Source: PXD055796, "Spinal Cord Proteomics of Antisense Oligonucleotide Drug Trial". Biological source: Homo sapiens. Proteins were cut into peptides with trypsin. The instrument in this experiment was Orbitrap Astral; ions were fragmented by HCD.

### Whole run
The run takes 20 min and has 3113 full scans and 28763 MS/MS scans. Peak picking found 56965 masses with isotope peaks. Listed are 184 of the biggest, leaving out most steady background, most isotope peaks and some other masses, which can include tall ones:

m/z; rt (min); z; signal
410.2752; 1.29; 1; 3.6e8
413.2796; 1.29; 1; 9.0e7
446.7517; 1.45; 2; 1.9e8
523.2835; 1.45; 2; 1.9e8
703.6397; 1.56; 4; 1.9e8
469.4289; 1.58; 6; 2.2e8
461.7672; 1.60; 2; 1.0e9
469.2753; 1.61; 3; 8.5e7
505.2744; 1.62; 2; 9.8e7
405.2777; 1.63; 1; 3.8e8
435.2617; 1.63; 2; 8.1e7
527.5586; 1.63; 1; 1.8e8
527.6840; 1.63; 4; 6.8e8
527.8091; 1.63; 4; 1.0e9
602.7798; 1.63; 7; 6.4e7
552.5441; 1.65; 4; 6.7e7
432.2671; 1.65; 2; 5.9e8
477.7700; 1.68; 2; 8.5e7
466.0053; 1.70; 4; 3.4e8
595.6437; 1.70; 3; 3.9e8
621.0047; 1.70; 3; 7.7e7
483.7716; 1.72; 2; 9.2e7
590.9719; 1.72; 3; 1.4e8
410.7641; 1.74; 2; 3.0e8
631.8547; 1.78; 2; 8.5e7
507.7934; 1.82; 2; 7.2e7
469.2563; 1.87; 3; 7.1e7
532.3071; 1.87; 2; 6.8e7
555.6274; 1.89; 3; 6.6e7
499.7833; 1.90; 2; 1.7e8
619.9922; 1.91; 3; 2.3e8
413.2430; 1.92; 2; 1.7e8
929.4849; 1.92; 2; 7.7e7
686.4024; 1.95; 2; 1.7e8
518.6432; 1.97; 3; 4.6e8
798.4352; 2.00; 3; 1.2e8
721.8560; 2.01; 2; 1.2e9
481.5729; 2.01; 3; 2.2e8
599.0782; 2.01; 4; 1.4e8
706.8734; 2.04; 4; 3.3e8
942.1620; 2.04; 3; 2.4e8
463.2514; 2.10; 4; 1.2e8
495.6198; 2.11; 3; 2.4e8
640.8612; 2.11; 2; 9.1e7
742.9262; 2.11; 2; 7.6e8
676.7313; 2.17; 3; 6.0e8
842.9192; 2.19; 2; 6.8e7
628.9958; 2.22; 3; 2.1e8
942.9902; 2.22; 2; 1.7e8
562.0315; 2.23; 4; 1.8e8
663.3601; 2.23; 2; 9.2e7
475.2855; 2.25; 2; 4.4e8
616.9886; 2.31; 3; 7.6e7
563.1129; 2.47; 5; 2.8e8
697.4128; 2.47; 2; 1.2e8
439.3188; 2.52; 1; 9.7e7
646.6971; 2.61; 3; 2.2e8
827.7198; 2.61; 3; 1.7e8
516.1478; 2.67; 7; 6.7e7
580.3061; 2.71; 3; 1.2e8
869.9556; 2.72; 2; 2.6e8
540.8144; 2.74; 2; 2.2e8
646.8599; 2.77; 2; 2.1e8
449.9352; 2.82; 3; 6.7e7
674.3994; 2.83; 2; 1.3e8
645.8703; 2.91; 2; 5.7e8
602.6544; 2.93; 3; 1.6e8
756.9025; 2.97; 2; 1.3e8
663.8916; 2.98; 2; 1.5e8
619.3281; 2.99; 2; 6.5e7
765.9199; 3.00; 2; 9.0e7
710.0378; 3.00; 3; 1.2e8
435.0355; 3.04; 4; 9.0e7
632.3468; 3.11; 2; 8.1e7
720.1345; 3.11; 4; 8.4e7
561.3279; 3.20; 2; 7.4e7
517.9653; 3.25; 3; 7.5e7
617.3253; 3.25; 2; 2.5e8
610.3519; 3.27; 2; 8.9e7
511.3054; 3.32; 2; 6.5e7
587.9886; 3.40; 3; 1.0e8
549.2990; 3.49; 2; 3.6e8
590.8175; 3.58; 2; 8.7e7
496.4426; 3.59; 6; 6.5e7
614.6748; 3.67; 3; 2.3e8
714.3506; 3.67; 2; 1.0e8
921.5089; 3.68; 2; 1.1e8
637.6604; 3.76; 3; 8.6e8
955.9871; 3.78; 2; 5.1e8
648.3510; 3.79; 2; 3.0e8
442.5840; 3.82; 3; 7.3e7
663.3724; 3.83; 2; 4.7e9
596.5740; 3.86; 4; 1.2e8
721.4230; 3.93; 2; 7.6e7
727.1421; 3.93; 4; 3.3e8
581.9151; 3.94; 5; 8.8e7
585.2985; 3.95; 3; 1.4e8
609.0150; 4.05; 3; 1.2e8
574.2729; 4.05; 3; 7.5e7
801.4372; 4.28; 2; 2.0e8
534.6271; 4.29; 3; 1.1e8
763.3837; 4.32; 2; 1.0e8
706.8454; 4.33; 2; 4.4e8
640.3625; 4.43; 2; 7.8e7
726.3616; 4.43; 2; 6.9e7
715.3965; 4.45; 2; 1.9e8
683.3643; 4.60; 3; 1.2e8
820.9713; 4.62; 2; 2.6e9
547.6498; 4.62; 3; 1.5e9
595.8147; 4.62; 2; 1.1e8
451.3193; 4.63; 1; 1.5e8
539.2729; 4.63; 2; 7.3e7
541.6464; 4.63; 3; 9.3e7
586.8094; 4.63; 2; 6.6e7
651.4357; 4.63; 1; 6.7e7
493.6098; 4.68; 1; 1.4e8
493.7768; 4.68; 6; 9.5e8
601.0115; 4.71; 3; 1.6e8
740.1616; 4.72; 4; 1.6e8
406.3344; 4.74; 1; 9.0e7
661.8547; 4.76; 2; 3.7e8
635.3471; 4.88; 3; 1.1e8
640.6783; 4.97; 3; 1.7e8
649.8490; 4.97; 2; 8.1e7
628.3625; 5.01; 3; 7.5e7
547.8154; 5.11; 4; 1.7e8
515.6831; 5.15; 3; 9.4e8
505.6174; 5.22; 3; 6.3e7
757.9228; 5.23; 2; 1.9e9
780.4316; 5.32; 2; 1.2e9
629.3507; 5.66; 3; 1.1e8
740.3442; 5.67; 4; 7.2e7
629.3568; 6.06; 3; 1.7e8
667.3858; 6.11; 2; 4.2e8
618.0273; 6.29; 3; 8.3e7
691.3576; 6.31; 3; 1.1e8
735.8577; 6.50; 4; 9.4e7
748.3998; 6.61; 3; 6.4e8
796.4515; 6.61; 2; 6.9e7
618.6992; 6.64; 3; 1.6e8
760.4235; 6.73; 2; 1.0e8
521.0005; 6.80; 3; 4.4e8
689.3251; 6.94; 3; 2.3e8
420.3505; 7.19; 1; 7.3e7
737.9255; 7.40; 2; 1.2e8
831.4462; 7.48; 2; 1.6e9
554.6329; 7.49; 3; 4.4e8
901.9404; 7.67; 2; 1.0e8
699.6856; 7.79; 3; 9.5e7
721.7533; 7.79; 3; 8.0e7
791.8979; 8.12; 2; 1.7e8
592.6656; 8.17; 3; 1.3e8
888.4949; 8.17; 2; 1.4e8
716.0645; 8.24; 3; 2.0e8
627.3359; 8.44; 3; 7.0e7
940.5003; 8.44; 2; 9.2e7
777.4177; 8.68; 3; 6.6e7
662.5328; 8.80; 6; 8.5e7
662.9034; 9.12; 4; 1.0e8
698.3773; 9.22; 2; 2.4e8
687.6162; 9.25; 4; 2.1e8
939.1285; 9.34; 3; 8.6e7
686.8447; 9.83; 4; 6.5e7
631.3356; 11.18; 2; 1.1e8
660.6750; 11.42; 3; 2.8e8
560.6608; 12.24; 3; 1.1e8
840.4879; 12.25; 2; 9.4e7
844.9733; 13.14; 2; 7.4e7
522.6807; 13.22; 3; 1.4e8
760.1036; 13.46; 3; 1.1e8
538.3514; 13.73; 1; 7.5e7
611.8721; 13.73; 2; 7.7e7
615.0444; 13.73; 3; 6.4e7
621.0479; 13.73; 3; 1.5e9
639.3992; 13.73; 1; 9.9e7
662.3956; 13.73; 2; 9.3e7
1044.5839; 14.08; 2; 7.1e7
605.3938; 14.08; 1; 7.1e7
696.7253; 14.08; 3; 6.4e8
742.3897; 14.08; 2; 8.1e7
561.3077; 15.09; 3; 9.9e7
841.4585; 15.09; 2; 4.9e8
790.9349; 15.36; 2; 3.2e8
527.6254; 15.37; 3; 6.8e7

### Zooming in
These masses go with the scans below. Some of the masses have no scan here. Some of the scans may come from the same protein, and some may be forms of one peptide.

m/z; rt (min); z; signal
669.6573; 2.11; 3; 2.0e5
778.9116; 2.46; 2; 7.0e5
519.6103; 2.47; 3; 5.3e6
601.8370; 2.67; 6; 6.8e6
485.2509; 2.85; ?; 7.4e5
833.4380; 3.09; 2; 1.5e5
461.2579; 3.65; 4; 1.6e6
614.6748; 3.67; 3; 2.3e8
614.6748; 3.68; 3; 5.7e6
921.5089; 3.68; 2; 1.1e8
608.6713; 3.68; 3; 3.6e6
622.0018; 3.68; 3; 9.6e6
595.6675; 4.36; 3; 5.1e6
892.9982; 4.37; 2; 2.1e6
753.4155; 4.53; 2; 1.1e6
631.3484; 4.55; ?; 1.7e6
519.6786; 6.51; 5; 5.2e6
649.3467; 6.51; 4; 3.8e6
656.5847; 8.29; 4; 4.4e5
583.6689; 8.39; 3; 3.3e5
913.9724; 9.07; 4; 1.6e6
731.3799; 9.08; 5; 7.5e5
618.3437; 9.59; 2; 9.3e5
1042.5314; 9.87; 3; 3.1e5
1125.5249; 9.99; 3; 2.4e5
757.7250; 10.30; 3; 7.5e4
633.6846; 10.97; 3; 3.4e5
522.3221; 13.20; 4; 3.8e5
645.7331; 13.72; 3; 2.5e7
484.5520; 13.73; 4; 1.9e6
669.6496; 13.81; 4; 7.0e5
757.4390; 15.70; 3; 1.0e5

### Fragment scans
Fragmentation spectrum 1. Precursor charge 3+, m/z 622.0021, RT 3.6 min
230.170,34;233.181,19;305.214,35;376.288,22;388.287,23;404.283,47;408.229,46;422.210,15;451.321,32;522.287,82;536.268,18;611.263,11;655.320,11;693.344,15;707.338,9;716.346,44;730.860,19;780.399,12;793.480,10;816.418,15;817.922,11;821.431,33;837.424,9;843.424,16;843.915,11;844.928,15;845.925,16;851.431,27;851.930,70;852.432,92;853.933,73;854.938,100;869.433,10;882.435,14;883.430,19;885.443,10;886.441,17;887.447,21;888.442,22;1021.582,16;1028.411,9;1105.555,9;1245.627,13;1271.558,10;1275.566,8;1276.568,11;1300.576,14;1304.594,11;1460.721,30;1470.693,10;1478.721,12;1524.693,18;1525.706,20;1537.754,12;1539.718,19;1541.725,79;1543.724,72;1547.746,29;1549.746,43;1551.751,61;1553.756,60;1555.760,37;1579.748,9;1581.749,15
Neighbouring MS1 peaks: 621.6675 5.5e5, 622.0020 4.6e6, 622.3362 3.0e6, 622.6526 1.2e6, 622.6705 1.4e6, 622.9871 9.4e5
Rank 1: unidentified

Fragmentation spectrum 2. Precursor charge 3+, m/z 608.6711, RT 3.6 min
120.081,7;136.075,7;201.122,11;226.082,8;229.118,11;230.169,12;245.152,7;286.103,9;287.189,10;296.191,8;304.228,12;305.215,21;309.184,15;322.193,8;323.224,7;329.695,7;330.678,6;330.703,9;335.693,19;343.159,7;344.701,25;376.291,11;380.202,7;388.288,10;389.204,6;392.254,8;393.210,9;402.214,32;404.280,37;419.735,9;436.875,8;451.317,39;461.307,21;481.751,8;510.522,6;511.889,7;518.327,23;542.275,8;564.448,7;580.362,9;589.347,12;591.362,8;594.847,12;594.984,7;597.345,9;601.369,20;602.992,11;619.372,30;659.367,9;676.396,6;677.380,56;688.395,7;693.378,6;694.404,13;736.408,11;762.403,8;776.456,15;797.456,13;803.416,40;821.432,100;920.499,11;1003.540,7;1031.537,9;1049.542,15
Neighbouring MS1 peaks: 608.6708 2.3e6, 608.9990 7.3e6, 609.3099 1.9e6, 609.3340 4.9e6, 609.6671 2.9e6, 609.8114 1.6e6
Rank 1: unidentified

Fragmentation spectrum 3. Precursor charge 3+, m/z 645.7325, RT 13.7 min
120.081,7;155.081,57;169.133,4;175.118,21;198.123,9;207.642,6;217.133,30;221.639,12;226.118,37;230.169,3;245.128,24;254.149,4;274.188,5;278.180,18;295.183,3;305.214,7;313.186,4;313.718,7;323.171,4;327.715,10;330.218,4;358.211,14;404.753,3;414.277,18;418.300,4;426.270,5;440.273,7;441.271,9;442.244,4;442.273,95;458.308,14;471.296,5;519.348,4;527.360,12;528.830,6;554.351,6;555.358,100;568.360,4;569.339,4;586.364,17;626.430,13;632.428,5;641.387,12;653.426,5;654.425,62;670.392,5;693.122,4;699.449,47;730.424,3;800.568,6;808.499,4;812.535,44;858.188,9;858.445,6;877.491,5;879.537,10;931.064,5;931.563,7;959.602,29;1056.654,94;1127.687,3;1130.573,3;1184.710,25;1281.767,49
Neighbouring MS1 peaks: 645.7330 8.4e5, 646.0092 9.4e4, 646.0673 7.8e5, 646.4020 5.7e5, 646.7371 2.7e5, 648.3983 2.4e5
Rank 1: (tmtpro)-HLVPGAPFLLQALVR - confident
Annotated peaks:
ion	m/z
b2	555.358
b1	442.273
y9	1056.654
b3	654.425
internal PG	155.081
y12	1281.767
y6	699.449
y7	812.535
internal PGA	226.118
internal PF-CO	217.133
y8	959.602
y11	1184.710
internal PF	245.128
y1	175.118
a1	414.277
b2++	278.180
y5	586.364
internal PFL	358.211
y4	458.308
a3	626.430
a2	527.360
y12++	641.387
b1++	221.639
b6	879.537
b3++	327.715
b6++	440.273
immonium F	120.081
tag ion	305.214
y9++	528.830
internal PFLLQA	670.392
internal PFLL	471.296
internal LLQA	426.270
y2	274.188
b5	808.499
internal VPG	254.149
y5-NH3	569.339
internal PGAP	323.171
internal LQA	313.186
b5++	404.753
y10	1127.687

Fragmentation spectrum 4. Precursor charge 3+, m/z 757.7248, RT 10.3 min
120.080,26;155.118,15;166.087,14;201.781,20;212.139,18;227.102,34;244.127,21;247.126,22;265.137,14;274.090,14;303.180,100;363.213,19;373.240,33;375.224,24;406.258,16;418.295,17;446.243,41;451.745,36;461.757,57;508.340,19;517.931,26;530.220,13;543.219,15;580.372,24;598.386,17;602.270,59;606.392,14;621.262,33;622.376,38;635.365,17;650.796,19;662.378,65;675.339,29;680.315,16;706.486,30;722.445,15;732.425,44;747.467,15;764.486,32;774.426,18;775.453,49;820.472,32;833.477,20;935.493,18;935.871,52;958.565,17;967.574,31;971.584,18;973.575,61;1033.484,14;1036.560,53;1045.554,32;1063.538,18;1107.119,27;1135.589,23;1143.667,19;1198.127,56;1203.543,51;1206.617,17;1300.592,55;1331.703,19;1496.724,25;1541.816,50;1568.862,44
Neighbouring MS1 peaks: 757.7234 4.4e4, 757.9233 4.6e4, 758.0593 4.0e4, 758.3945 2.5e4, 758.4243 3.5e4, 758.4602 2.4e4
Rank 1: (tmtpro)-SVNGIPVPPDQLEDMAER - probable
Annotated peaks:
ion	m/z
b4	662.378
y10++	602.270
y11	1300.592
y10	1203.543
b5	775.453
y5	621.262
y13	1496.724
y11++	650.796
b7	971.584
a5	747.467

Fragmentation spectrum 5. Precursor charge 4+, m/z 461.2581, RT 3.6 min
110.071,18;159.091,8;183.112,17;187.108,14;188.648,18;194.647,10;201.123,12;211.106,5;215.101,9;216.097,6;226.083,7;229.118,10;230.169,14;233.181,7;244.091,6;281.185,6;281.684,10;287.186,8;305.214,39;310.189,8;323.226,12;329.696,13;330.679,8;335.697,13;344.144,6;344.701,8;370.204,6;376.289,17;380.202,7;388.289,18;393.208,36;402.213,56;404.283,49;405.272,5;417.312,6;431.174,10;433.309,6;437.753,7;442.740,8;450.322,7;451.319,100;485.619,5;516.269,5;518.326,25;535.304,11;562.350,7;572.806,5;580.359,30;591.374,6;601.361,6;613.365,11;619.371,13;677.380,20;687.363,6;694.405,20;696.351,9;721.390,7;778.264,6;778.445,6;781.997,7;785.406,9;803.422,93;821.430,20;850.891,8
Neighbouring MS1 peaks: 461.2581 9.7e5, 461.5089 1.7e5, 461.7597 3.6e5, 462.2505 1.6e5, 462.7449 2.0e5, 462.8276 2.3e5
Rank 1: (tmtpro)-VGGTSDVEVNEK(tmtpro) - confident
Annotated peaks:
ion	m/z
y1	451.319
b6-H2O	803.422
b1	404.283
tag ion	305.214
y2	580.359
b3	518.326
y3	694.405
b6	821.430
y3-NH3	677.380
a1	376.289
internal DV-CO	187.108
b4	619.371
internal VE-CO	201.123
internal SDVE	431.174
y2-H2O++	281.684
internal VE	229.118
internal DV	215.101
internal NE-H2O	226.083
y2-H2O	562.350
internal NE	244.091
internal GGT	216.097
a4	591.374
a2	433.309
b4-H2O	601.361
internal DVE	344.144
internal VE-H2O	211.106

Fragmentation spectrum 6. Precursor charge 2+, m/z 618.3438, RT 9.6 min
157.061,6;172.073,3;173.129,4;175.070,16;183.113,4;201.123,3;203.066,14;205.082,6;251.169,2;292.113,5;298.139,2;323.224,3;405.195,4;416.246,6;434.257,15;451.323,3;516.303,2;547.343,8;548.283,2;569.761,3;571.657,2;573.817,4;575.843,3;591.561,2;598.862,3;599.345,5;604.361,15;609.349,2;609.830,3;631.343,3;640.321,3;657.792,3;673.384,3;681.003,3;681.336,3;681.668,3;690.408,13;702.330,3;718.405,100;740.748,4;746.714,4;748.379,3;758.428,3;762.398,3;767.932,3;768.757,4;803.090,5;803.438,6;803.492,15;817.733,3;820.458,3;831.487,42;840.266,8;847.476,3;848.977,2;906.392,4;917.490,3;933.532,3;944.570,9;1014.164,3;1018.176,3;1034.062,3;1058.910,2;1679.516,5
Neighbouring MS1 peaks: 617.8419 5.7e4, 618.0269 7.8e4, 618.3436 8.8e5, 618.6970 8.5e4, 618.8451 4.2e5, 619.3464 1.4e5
Rank 1: (tmtpro)-EIGNIISDA - confident
Annotated peaks:
ion	m/z
b4	718.405
b5	831.487
internal SD-CO	175.070
a5	803.492
b3	604.361
b1	434.257
internal SD	203.066
a4	690.408
b6	944.570
b2	547.343
y2	205.082
y3	292.113
internal IS-H2O	183.113
internal IS-CO	173.129
y4	405.195
prec-NH3++	609.830
internal IS	201.123
internal GN	172.073

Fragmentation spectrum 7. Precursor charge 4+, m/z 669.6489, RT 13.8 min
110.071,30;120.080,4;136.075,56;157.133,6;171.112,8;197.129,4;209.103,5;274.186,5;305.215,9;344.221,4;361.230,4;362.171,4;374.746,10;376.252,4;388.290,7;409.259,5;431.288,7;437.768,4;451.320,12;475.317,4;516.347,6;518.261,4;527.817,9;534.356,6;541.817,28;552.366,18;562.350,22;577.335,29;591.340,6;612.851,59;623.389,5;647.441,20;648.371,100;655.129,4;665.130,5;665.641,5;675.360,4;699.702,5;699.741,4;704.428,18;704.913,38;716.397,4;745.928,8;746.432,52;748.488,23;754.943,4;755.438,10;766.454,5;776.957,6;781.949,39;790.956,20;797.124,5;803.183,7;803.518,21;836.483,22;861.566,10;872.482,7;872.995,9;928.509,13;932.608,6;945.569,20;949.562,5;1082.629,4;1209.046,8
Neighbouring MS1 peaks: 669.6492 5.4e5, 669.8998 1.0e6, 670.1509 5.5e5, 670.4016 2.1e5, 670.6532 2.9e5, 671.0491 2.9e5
Rank 1: (tmtpro)-ASAGLLGAHAAAITAYALTLT(-h2o)K(tmtpro) - likely; alternatively (tmtpro)-ASAGLLGAHAAAITAYALT(-h2o)LTK(tmtpro) - unlikely
Too few site-determining ions to place the modification firmly.
Annotated peaks (first sequence):
ion	m/z
b12++	648.371
b11++	612.851
immonium Y	136.075
b14-H2O++	746.432
b15-H2O++	781.949
b13++	704.913
immonium H	110.071
b10++	577.335
b9++	541.817
y4	748.488
b15++	790.956
y3	647.441
b8	945.569
b5	704.428
y1	451.320
b14++	755.438
y4++	374.746
y5	861.566
tag ion	305.215
internal GL	171.112
b16++	872.482
y5++	431.288
b4	591.340
y2-H2O	516.347
y2	534.356
y6	932.608
internal AH	209.103
b9	1082.629
b1	376.252
internal LT(-h2o)	197.129

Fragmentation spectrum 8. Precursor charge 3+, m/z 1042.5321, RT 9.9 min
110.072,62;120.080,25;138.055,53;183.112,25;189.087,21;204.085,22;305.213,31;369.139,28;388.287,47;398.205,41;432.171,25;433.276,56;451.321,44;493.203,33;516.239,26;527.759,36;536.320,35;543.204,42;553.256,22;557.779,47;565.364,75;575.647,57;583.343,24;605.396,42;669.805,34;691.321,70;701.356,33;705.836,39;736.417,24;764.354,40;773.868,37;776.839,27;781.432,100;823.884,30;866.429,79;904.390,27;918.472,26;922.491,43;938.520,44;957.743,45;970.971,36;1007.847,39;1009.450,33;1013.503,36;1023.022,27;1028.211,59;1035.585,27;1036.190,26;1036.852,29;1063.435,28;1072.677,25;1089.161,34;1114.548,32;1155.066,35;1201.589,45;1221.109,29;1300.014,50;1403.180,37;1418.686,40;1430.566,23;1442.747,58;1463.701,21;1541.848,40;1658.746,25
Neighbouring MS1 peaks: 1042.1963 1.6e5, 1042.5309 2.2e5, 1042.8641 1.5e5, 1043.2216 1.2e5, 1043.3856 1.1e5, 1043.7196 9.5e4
Rank 1: (tmtpro)-QMQSSFTSSEQ(deam)ELERLRSENK(tmtpro) via the M+2 peak - possible; alternatively (tmtpro)-QMQSSFTSSEQELERLRSENK(tmtpro) via the M+3 peak - unlikely
Either deamidation, or the instrument picked a heavier isotope.
Annotated peaks (first sequence):
ion	m/z
y4	781.432
b5	866.429
y2	565.364
b1	433.276
b8	1201.589
y1	451.321
b6	1013.503
a2	536.320
b7	1114.548
tag ion	305.213
prec-NH3+++	1036.190
immonium F	120.080
b12-NH3	1658.746

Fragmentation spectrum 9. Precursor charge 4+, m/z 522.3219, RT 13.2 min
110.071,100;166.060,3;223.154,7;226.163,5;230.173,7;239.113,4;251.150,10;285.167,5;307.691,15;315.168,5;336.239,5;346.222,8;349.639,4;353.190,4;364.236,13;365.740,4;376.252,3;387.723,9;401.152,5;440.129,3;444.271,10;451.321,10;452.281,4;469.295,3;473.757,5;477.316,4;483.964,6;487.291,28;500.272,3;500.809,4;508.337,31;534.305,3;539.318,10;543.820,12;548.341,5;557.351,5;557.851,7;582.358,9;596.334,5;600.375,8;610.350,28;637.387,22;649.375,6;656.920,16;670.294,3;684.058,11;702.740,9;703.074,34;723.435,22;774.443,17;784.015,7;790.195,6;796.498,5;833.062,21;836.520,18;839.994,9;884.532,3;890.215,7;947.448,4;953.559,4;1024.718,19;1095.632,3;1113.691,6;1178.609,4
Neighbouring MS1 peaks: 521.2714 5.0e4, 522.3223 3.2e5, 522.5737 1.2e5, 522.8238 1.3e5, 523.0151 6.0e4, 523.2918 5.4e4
Rank 1: (tmtpro)-AYALLHLLLHEGK(tmtpro) - confident
Annotated peaks:
ion	m/z
immonium H	110.071
y2	508.337
b3	610.350
b6++	487.291
y3	637.387
b4	723.435
b5	836.520
y4	774.443
b9++	656.920
internal LLH	364.236
y1	451.321
b2	539.318
internal LH	251.150
y5++	444.271
y4++	387.723
a3	582.358
b8++	600.375
internal LH-CO	223.154
b10+++	483.964
y7	1113.691
y7-H2O++	548.341
y7++	557.351
y1++	226.163
internal LLHL	477.316
y6++	500.809
b1	376.252

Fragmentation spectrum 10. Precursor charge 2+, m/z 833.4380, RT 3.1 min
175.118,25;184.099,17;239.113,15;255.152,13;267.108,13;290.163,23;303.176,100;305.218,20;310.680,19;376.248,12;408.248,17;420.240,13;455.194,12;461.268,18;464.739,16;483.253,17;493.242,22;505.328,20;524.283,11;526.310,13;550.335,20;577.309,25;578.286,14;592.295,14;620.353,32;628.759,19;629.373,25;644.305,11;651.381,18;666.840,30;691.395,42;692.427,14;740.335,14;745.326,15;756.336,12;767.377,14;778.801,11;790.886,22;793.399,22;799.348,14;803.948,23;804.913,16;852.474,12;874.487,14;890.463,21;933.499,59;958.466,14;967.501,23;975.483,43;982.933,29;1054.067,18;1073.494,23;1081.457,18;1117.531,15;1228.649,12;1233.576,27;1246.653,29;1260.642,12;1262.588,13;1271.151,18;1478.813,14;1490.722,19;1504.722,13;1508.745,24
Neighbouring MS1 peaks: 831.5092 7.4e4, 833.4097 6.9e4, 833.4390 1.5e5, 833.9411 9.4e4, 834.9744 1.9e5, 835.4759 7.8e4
Rank 1: (tmtpro)-DLSAGGQLTTDQR - confident
Annotated peaks:
ion	m/z
y2	303.176
b7	933.499
y9	975.483
b4	691.395
b3	620.353
y12	1246.653
y1	175.118
a2	505.328
y9-NH3	958.466
b1	420.240
y12-H2O	1228.649

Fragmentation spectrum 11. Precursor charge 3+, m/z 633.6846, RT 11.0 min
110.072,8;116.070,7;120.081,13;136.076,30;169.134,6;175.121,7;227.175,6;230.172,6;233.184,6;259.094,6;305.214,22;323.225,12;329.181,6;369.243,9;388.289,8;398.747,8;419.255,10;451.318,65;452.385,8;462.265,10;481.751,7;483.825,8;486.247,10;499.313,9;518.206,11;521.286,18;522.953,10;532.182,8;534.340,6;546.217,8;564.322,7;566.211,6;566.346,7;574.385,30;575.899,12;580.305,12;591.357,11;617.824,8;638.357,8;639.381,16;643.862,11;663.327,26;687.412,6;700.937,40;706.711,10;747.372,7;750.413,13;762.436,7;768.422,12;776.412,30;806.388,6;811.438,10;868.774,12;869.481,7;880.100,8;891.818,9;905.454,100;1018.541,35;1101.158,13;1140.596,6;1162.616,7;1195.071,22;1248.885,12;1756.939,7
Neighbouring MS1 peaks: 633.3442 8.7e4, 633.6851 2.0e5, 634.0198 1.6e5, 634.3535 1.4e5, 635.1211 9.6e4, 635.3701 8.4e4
Rank 1: (tmtpro)-NDELEIIEGMK(tmtpro) - confident
Annotated peaks:
ion	m/z
b5	905.454
y1	451.318
b6	1018.541
b4	776.412
b3	663.327
tag ion	305.214
y3	639.381
y4-H2O	750.413
y4	768.422
b1	419.255

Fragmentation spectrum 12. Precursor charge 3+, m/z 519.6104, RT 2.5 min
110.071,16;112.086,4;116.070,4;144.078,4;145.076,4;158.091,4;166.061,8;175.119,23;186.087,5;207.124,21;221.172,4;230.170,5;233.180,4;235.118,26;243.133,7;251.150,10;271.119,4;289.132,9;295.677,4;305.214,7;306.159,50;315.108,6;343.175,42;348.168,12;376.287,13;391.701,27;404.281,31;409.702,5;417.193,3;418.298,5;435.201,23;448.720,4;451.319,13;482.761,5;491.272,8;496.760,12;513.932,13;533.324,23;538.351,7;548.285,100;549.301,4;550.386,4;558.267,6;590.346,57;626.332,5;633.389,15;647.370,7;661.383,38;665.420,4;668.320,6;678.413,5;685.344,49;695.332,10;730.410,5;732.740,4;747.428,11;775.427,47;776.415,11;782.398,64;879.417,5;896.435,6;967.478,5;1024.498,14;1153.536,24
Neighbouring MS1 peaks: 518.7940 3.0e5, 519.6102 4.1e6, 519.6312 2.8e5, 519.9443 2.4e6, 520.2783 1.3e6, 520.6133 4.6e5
Rank 1: (tmtpro)-VEGANPHLEMR - confident
Annotated peaks:
ion	m/z
y4	548.285
y6	782.398
b3	590.346
y2	306.159
y5	685.344
b5	775.427
y5++	343.175
b4	661.383
b1	404.281
y6++	391.701
internal PH	235.118
y10	1153.536
y1	175.119
b2	533.324
y3	435.201
internal PH-CO	207.124
immonium H	110.071
a4	633.389
y9	1024.498
a1	376.287
prec-NH3+++	513.932
b7-NH3++	496.760
a5	747.428
internal HL	251.150
y2-NH3	289.132
tag ion	305.214
internal LE	243.133
y7	896.435
y5-NH3	668.320
b9++	626.332
y7-NH3	879.417
y8	967.478
internal AN	186.087
immonium R-NH3	112.086
y1-NH3	158.091
y7++	448.720
y3-H2O	417.193

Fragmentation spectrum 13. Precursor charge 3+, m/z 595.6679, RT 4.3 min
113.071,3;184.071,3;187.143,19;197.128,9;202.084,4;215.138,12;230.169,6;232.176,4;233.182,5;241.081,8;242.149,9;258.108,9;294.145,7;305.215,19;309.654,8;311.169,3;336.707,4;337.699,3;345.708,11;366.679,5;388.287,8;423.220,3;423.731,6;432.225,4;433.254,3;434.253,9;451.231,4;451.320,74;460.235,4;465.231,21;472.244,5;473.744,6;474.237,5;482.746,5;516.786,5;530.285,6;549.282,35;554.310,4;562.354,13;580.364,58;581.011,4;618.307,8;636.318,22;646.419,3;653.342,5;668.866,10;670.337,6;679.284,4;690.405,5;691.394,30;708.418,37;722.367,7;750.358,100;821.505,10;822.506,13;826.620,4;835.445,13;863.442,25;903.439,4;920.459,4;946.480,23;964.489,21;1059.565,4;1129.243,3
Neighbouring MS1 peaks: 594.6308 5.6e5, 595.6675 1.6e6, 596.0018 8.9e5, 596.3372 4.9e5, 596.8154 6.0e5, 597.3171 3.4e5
Rank 1: (tmtpro)-EDSNLTLQEK(tmtpro) - confident
Annotated peaks:
ion	m/z
b4	750.358
y1	451.320
y2	580.364
y3	708.418
b2	549.282
y3-NH3	691.394
b5	863.442
b6-H2O	946.480
b3	636.318
b6	964.489
tag ion	305.215
internal LT-CO	187.143
y2-H2O	562.354
a5	835.445
internal LT	215.138
y3-H2O++	345.708
y4	821.505
internal LQ	242.149
internal QE	258.108
b1	434.253
internal LT-H2O	197.128
b3-H2O	618.307
a4	722.367
y3-H2O	690.405
b7-H2O	1059.565

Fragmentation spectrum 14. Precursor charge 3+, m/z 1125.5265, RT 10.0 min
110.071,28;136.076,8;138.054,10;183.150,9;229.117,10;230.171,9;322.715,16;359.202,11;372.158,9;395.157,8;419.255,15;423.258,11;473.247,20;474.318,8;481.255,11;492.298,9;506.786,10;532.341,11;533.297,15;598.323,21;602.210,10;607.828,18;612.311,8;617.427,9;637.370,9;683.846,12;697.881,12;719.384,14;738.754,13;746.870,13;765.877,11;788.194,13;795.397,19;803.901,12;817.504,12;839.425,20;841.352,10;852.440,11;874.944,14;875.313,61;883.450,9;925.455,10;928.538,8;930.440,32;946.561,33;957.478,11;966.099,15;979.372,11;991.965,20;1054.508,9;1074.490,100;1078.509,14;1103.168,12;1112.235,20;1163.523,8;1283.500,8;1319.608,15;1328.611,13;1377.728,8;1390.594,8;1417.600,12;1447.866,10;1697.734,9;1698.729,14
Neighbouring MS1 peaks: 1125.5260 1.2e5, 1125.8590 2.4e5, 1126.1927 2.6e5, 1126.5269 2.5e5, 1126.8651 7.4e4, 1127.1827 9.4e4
Rank 1: (tmtpro)-NIIEATHMYDNAAEAC(cam)STTEEVFNSPR - confident
Annotated peaks:
ion	m/z
b6	946.561
b14-H2O++	930.440
immonium H	110.071
y4	473.247
b12++	839.425
b11-NH3++	795.397
b8++	607.828
b1	419.255
b7-H2O++	533.297
b21-H2O++	1319.608
y9	1078.509
y15 13C	1698.729
b13++	874.944
y6	719.384
b10++	746.870
b21++	1328.611
b11++	803.901
y3	359.202
b2	532.341
y15	1697.734
a3	617.427
immonium Y	136.076
b6-H2O	928.538
b9	1377.728

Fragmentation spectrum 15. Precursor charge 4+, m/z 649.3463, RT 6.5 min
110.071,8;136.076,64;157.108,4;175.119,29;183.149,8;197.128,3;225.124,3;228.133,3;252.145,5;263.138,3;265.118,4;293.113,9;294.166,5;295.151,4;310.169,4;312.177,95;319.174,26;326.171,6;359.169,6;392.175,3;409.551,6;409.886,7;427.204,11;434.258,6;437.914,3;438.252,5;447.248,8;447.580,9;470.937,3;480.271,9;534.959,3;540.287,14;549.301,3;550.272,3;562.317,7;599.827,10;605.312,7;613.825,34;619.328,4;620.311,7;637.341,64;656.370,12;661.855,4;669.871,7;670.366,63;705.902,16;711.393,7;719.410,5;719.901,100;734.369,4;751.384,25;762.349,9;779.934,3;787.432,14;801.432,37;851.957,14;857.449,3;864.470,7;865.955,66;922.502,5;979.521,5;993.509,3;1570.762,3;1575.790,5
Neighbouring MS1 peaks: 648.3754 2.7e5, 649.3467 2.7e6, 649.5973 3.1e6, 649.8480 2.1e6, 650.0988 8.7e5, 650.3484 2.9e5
Rank 1: (tmtpro)-EGAIHREELVYELNPLDHR - confident
Annotated peaks:
ion	m/z
b10++	719.901
y2	312.177
b12++	865.955
y5	637.341
immonium Y	136.076
b9++	670.366
b11++	801.432
b8++	613.825
y1	175.119
y5++	319.174
y6	751.384
y4	540.287
y3	427.204
b9+++ 13C	447.580
internal YE	293.113
b10+++	480.271
b9+++	447.248
immonium H	110.071
y7	864.470
b8-NH3++	605.312
y5-NH3	620.311
b10-NH3++	711.393
b8+++ 13C	409.886
b3	562.317
b1	434.258
b8+++	409.551
internal PLD	326.171
b13++	922.502
y2-H2O	294.166
b14++	979.521
y5-H2O	619.328
y1-H2O	157.108
internal YE-CO	265.118
y2-NH3	295.151
y5-H2O++	310.169
b9-NH3++	661.855
y8	993.509
b7++	549.301
b12-NH3++	857.449
internal LN	228.133
internal VY	263.138

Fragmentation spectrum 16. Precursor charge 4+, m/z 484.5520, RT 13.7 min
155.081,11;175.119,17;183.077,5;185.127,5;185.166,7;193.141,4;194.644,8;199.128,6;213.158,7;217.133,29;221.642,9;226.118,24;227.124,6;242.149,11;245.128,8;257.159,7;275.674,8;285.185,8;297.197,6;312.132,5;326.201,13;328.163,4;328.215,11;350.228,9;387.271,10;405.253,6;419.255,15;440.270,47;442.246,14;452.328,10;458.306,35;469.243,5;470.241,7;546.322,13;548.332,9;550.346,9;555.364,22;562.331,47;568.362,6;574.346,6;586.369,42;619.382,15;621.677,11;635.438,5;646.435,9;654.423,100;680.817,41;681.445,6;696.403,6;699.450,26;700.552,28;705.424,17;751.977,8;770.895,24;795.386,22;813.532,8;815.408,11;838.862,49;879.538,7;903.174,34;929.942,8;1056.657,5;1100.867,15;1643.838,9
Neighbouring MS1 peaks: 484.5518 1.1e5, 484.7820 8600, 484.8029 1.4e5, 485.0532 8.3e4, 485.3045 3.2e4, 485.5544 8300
The same neutral mass as scan 3, at another charge and at about the same time. The peaks in common include scan 3's b3, b6, b6++, y1, y4, y5, y6 and y9.
Rank 1: (tmtpro)-HLVPGAPFLLQALVR - confident
Annotated peaks:
ion	m/z
b3	654.423
b8++	562.331
b6++	440.270
y5	586.369
y4	458.306
y6	699.450
internal PGA	226.118
b2	555.364
y1	175.119
y3	387.271
y6++	350.228
b1++	221.642
internal PGAPF	470.241
y2-NH3	257.159
b6	879.538
y9	1056.657

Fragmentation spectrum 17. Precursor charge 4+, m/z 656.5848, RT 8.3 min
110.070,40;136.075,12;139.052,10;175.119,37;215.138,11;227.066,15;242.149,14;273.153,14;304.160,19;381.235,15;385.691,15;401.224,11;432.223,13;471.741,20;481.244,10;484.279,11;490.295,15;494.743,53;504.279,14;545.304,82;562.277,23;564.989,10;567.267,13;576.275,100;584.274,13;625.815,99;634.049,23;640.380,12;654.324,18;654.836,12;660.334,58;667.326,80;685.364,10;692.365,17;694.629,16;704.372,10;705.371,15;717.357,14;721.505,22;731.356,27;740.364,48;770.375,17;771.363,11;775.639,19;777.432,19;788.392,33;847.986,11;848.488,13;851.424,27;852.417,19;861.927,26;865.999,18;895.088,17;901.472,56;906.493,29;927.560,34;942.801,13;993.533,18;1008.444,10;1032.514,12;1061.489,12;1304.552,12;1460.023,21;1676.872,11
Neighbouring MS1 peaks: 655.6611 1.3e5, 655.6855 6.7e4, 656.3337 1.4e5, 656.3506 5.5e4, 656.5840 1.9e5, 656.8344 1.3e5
Rank 1: (tmtpro)-GAGMTEHYVTQLELQDLQER via the M+1 peak - confident
Annotated peaks:
ion	m/z
b8++	576.275
b9++	625.815
y4	545.304
b10-H2O++	667.326
y5	660.334
y7	901.472
b7++	494.743
b11++	740.364
immonium H	110.070
y1	175.119
y6	788.392
b11-H2O++	731.356
b6	851.424
b13-H2O++	852.417
y2	304.160
y6-H2O	770.375
b3	490.295
b5-H2O 13C	705.371
y6-H2O++	385.691
y4++	273.153
internal QL	242.149
y3	432.223
b8-H2O++	567.267
immonium Y	136.075
internal QLEL	484.279
y6-NH3	771.363
b5-H2O	704.372

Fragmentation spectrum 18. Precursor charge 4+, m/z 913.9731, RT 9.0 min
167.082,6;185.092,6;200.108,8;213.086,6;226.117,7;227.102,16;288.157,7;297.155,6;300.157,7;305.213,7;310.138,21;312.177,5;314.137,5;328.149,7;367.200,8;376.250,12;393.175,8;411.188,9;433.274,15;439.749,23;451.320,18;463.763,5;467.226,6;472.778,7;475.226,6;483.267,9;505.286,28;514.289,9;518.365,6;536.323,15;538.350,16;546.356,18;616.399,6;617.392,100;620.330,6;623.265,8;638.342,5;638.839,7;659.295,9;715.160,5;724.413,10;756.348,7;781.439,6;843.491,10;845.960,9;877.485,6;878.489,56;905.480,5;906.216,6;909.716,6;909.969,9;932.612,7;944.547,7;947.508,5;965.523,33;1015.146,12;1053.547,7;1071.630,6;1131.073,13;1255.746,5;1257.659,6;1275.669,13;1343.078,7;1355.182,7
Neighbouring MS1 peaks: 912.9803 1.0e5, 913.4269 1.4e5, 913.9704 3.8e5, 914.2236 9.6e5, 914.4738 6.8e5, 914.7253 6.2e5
Rank 1: (tmtpro)-AGLAPETTETPAGASETAQATDLSLSPGGESK(tmtpro) - probable
Annotated peaks:
ion	m/z
b4	617.392
y6	878.489
y7	965.523
y6++	439.749
internal PET-H2O	310.138
y1	451.320
b3	546.356
internal PE	227.102
y2	538.350
b2	433.274
b10	1275.669
b1	376.250
y4	724.413
b6	843.491
y7++	483.267
prec-NH3++++ 13C	909.969
b7	944.547
y25++	1355.182
internal PAG	226.117
internal SLS	288.157
tag ion	305.213
internal PET	328.149
y5	781.439
b10-H2O	1257.659
internal PAGA	297.155
internal SP-H2O	167.082
internal SP	185.092
prec-NH3++++	909.716
a3	518.365
y7-H2O	947.508

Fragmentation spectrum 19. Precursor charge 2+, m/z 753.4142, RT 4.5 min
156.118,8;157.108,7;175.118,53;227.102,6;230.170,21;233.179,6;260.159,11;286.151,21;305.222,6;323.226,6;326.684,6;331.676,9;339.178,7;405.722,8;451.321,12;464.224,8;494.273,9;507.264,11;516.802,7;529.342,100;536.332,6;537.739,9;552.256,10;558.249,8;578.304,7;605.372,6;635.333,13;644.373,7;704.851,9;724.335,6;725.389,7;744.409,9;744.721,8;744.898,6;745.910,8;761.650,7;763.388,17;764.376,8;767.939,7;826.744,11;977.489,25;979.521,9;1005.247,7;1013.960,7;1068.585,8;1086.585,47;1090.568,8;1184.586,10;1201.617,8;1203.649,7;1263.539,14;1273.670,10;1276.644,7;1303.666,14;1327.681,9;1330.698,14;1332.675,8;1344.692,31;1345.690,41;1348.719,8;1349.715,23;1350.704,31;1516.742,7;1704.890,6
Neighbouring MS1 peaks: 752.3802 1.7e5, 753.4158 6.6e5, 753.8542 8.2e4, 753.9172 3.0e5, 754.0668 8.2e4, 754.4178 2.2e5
Rank 1: (tmtpro)-DSGAQVDLLQR - confident
Annotated peaks:
ion	m/z
y4	529.342
y1	175.118
y10	1086.585
b7	977.489
y2-NH3	286.151
b5	763.388
b4	635.333
b2	507.264
prec-H2O++	744.409
y10-H2O	1068.585
b8	1090.568
y1-H2O	157.108
y5	644.373
b9	1203.649
prec-NH3++	744.898

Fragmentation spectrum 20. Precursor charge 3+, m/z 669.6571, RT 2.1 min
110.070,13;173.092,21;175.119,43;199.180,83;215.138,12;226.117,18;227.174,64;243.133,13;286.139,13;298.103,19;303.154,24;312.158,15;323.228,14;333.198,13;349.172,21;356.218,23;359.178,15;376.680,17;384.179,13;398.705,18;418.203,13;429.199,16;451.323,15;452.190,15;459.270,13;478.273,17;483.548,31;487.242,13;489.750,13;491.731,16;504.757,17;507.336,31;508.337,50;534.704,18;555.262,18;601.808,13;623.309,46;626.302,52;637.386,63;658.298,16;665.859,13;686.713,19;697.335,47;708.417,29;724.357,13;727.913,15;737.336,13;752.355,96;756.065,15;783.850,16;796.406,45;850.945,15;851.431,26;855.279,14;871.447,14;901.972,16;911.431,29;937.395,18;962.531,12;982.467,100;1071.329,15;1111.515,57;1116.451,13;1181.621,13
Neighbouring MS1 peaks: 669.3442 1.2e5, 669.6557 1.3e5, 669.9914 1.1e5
Rank 1: (tmtpro)-C(cam)SAEVC(cam)QC(cam)AEGK(tmtpro) - confident
Annotated peaks:
ion	m/z
b4	752.355
y3	637.386
y2	508.337
b3	623.309
y4	708.417
b5	851.431
y1	451.323
y6-H2O++	489.750
a4	724.357

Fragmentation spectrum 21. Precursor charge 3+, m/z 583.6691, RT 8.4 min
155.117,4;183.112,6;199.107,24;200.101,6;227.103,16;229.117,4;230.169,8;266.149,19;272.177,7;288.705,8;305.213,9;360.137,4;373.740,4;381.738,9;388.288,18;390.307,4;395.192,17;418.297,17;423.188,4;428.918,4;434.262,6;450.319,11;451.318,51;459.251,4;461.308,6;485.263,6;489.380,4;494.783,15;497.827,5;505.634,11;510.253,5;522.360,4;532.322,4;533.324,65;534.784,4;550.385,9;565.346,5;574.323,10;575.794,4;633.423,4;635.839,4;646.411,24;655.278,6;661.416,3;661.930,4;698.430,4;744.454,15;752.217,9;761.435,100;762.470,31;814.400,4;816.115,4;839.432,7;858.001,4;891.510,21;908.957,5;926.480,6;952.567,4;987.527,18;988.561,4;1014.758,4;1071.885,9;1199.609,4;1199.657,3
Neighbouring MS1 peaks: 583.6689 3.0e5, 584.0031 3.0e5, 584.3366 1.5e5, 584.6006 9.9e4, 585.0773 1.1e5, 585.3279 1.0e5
Rank 1: (tmtpro)-IDIDPEET(-h2o)VK(tmtpro) - likely; alternatively (tmtpro)-IDIDPEE(-h2o)TVK(tmtpro) - unlikely
Too few site-determining ions to place the modification firmly.
Annotated peaks (first sequence):
ion	m/z
b4	761.435
b2	533.324
y1	451.318
y4	762.470
internal PE-CO	199.107
b3	646.411
y5	891.510
b6	987.527
b1	418.297
internal PE	227.103
y4-H2O	744.454
y6++	494.783
y4++	381.738
tag ion	305.213
y2	550.385
internal T(-h2o)V	183.112
internal T(-h2o)V-CO	155.117
b8	1199.609
internal DI	229.117
y6	988.561
a1	390.307
y3	633.423
y8-NH3	1199.657

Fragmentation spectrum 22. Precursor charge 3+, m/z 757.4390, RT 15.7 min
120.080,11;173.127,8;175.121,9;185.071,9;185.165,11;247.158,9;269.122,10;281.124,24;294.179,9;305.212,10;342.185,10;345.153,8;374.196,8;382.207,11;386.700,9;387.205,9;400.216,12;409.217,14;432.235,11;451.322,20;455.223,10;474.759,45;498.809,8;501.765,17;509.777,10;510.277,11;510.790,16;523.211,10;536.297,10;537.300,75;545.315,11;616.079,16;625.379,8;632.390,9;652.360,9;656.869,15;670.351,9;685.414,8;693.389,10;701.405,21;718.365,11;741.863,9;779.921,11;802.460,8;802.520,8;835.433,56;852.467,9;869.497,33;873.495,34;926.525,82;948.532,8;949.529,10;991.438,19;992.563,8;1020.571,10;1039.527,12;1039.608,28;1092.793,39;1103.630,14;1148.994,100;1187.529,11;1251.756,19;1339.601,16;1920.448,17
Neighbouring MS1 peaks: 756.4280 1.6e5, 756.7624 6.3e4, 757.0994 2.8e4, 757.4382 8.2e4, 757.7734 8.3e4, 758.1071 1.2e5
Rank 1: (tmtpro)-MTPSNIAIVLGPNLLWAR - confident
Annotated peaks:
ion	m/z
y8	926.525
b2	537.300
b5	835.433
y7	869.497
y9	1039.608
y11	1251.756
internal LGPN	382.207
y3	432.235
y4	545.315
tag ion	305.212
b6 13C	949.529
y7-NH3	852.467
y1	175.121
b6	948.532

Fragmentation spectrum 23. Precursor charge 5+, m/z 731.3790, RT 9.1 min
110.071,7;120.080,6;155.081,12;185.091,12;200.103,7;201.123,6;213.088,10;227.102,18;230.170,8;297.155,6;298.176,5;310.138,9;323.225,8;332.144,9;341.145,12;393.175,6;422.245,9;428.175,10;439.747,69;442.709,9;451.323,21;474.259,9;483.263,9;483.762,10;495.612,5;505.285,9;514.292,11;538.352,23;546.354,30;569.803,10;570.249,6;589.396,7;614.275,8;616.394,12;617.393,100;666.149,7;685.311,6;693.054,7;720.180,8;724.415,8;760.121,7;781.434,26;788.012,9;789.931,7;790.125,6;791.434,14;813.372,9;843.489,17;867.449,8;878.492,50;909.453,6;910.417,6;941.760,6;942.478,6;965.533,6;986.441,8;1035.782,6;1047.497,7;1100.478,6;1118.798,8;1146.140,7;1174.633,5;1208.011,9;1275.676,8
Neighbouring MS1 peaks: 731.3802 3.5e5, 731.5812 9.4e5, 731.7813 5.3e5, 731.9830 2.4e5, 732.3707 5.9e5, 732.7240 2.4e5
The same neutral mass as scan 18, in a different charge state and at about the same time. Recurring here: that scan's y1, y2, y4, y5, y6, y6++, y7 and y7++.
Rank 1: (tmtpro)-AGLAPETTETPAGASETAQATDLSLSPGGESK(tmtpro) - probable
Annotated peaks:
ion	m/z
b4	617.393
y6++	439.747
y6	878.492
b3	546.354
y5	781.434
y2	538.352
y1	451.323
internal PE	227.102
b6	843.489
internal SP	185.091
internal PGGE	341.145
internal PG	155.081
internal PGGES	428.175
y7++ 13C	483.762
y7++	483.263
y7-H2O++	474.259
internal ETT	332.144
y4	724.415
b10	1275.676
a4	589.396
internal AQ	200.103
internal PAGA	297.155
y7	965.533
internal LS	201.123
internal LSP	298.176
b9	1174.633

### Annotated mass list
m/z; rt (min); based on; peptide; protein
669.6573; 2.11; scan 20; (tmtpro)-C(cam)SAEVC(cam)QC(cam)AEGK(tmtpro); C4A (or a close relative)
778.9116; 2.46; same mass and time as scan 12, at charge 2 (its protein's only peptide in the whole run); (tmtpro)-VEGANPHLEMR; CDH20 (rests on one peptide)
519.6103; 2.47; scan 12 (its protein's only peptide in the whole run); (tmtpro)-VEGANPHLEMR; CDH20 (rests on one peptide)
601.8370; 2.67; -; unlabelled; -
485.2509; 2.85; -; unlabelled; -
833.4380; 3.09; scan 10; (tmtpro)-DLSAGGQLTTDQR; IQGAP1
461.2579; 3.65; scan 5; (tmtpro)-VGGTSDVEVNEK(tmtpro); HSPD1
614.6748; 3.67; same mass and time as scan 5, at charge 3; (tmtpro)-VGGTSDVEVNEK(tmtpro); HSPD1
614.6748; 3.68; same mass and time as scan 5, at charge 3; (tmtpro)-VGGTSDVEVNEK(tmtpro); HSPD1
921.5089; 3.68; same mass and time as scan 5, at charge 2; (tmtpro)-VGGTSDVEVNEK(tmtpro); HSPD1
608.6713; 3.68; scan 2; unlabelled; -
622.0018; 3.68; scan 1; unlabelled; -
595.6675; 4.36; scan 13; (tmtpro)-EDSNLTLQEK(tmtpro); IQGAP1
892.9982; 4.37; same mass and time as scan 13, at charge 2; (tmtpro)-EDSNLTLQEK(tmtpro); IQGAP1
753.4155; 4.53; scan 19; (tmtpro)-DSGAQVDLLQR; SYNE1
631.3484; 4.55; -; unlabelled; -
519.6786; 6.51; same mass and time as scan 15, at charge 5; (tmtpro)-EGAIHREELVYELNPLDHR; C4A (or a close relative)
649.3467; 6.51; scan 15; (tmtpro)-EGAIHREELVYELNPLDHR; C4A (or a close relative)
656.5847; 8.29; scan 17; (tmtpro)-GAGMTEHYVTQLELQDLQER via the M+1 peak; SYNE1
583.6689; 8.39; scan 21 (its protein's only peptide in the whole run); (tmtpro)-IDIDPEET(-h2o)VK(tmtpro) (site uncertain); RAD23B (rests on one peptide)
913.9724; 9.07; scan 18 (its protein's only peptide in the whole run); (tmtpro)-AGLAPETTETPAGASETAQATDLSLSPGGESK(tmtpro); PRRT2 (rests on one peptide)
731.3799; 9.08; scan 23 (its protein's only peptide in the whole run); (tmtpro)-AGLAPETTETPAGASETAQATDLSLSPGGESK(tmtpro); PRRT2 (rests on one peptide)
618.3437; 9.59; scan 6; (tmtpro)-EIGNIISDA; HSPD1
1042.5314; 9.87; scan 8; (tmtpro)-QMQSSFTSSEQ(deam)ELERLRSENK(tmtpro) via the M+2 peak (uncertain); KTN1, if the peptide is right
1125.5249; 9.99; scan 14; (tmtpro)-NIIEATHMYDNAAEAC(cam)STTEEVFNSPR; ARHGAP35
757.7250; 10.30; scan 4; (tmtpro)-SVNGIPVPPDQLEDMAER; SYNE1
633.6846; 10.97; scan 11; (tmtpro)-NDELEIIEGMK(tmtpro); HSPD1
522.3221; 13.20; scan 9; (tmtpro)-AYALLHLLLHEGK(tmtpro); C4A (or a close relative)
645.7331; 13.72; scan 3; (tmtpro)-HLVPGAPFLLQALVR; C4A (or a close relative)
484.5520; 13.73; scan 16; (tmtpro)-HLVPGAPFLLQALVR; C4A (or a close relative)
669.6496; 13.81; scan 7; (tmtpro)-ASAGLLGAHAAAITAYALTLT(-h2o)K(tmtpro) (site uncertain); C4A (or a close relative)
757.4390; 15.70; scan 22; (tmtpro)-MTPSNIAIVLGPNLLWAR; ARHGAP17

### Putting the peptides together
- Scans 3, 7, 9, 15, 16 and 20: 5 peptides of Complement C4-A (C4A, P0C0L4). These scans cover residues 377-391, 936-954, 1183-1204, 1266-1278 and 1583-1594 of its 1744 residues. Each could also come from a close relative.
- Scans 4, 17 and 19: 3 peptides of Nesprin-1 (SYNE1, Q8NF91). These scans cover residues 471-488, 3453-3472 and 5088-5098 of its 8797 residues.
- Scans 5, 6 and 11: 3 peptides of 60 kDa heat shock protein, mitochondrial (HSPD1, P10809). These scans cover residues 181-189, 208-218 and 406-417 of its 573 residues.
- Scans 10 and 13: 2 peptides of Ras GTPase-activating-like protein IQGAP1 (IQGAP1, P46940). These scans cover residues 1210-1222 and 1446-1455 of its 1657 residues.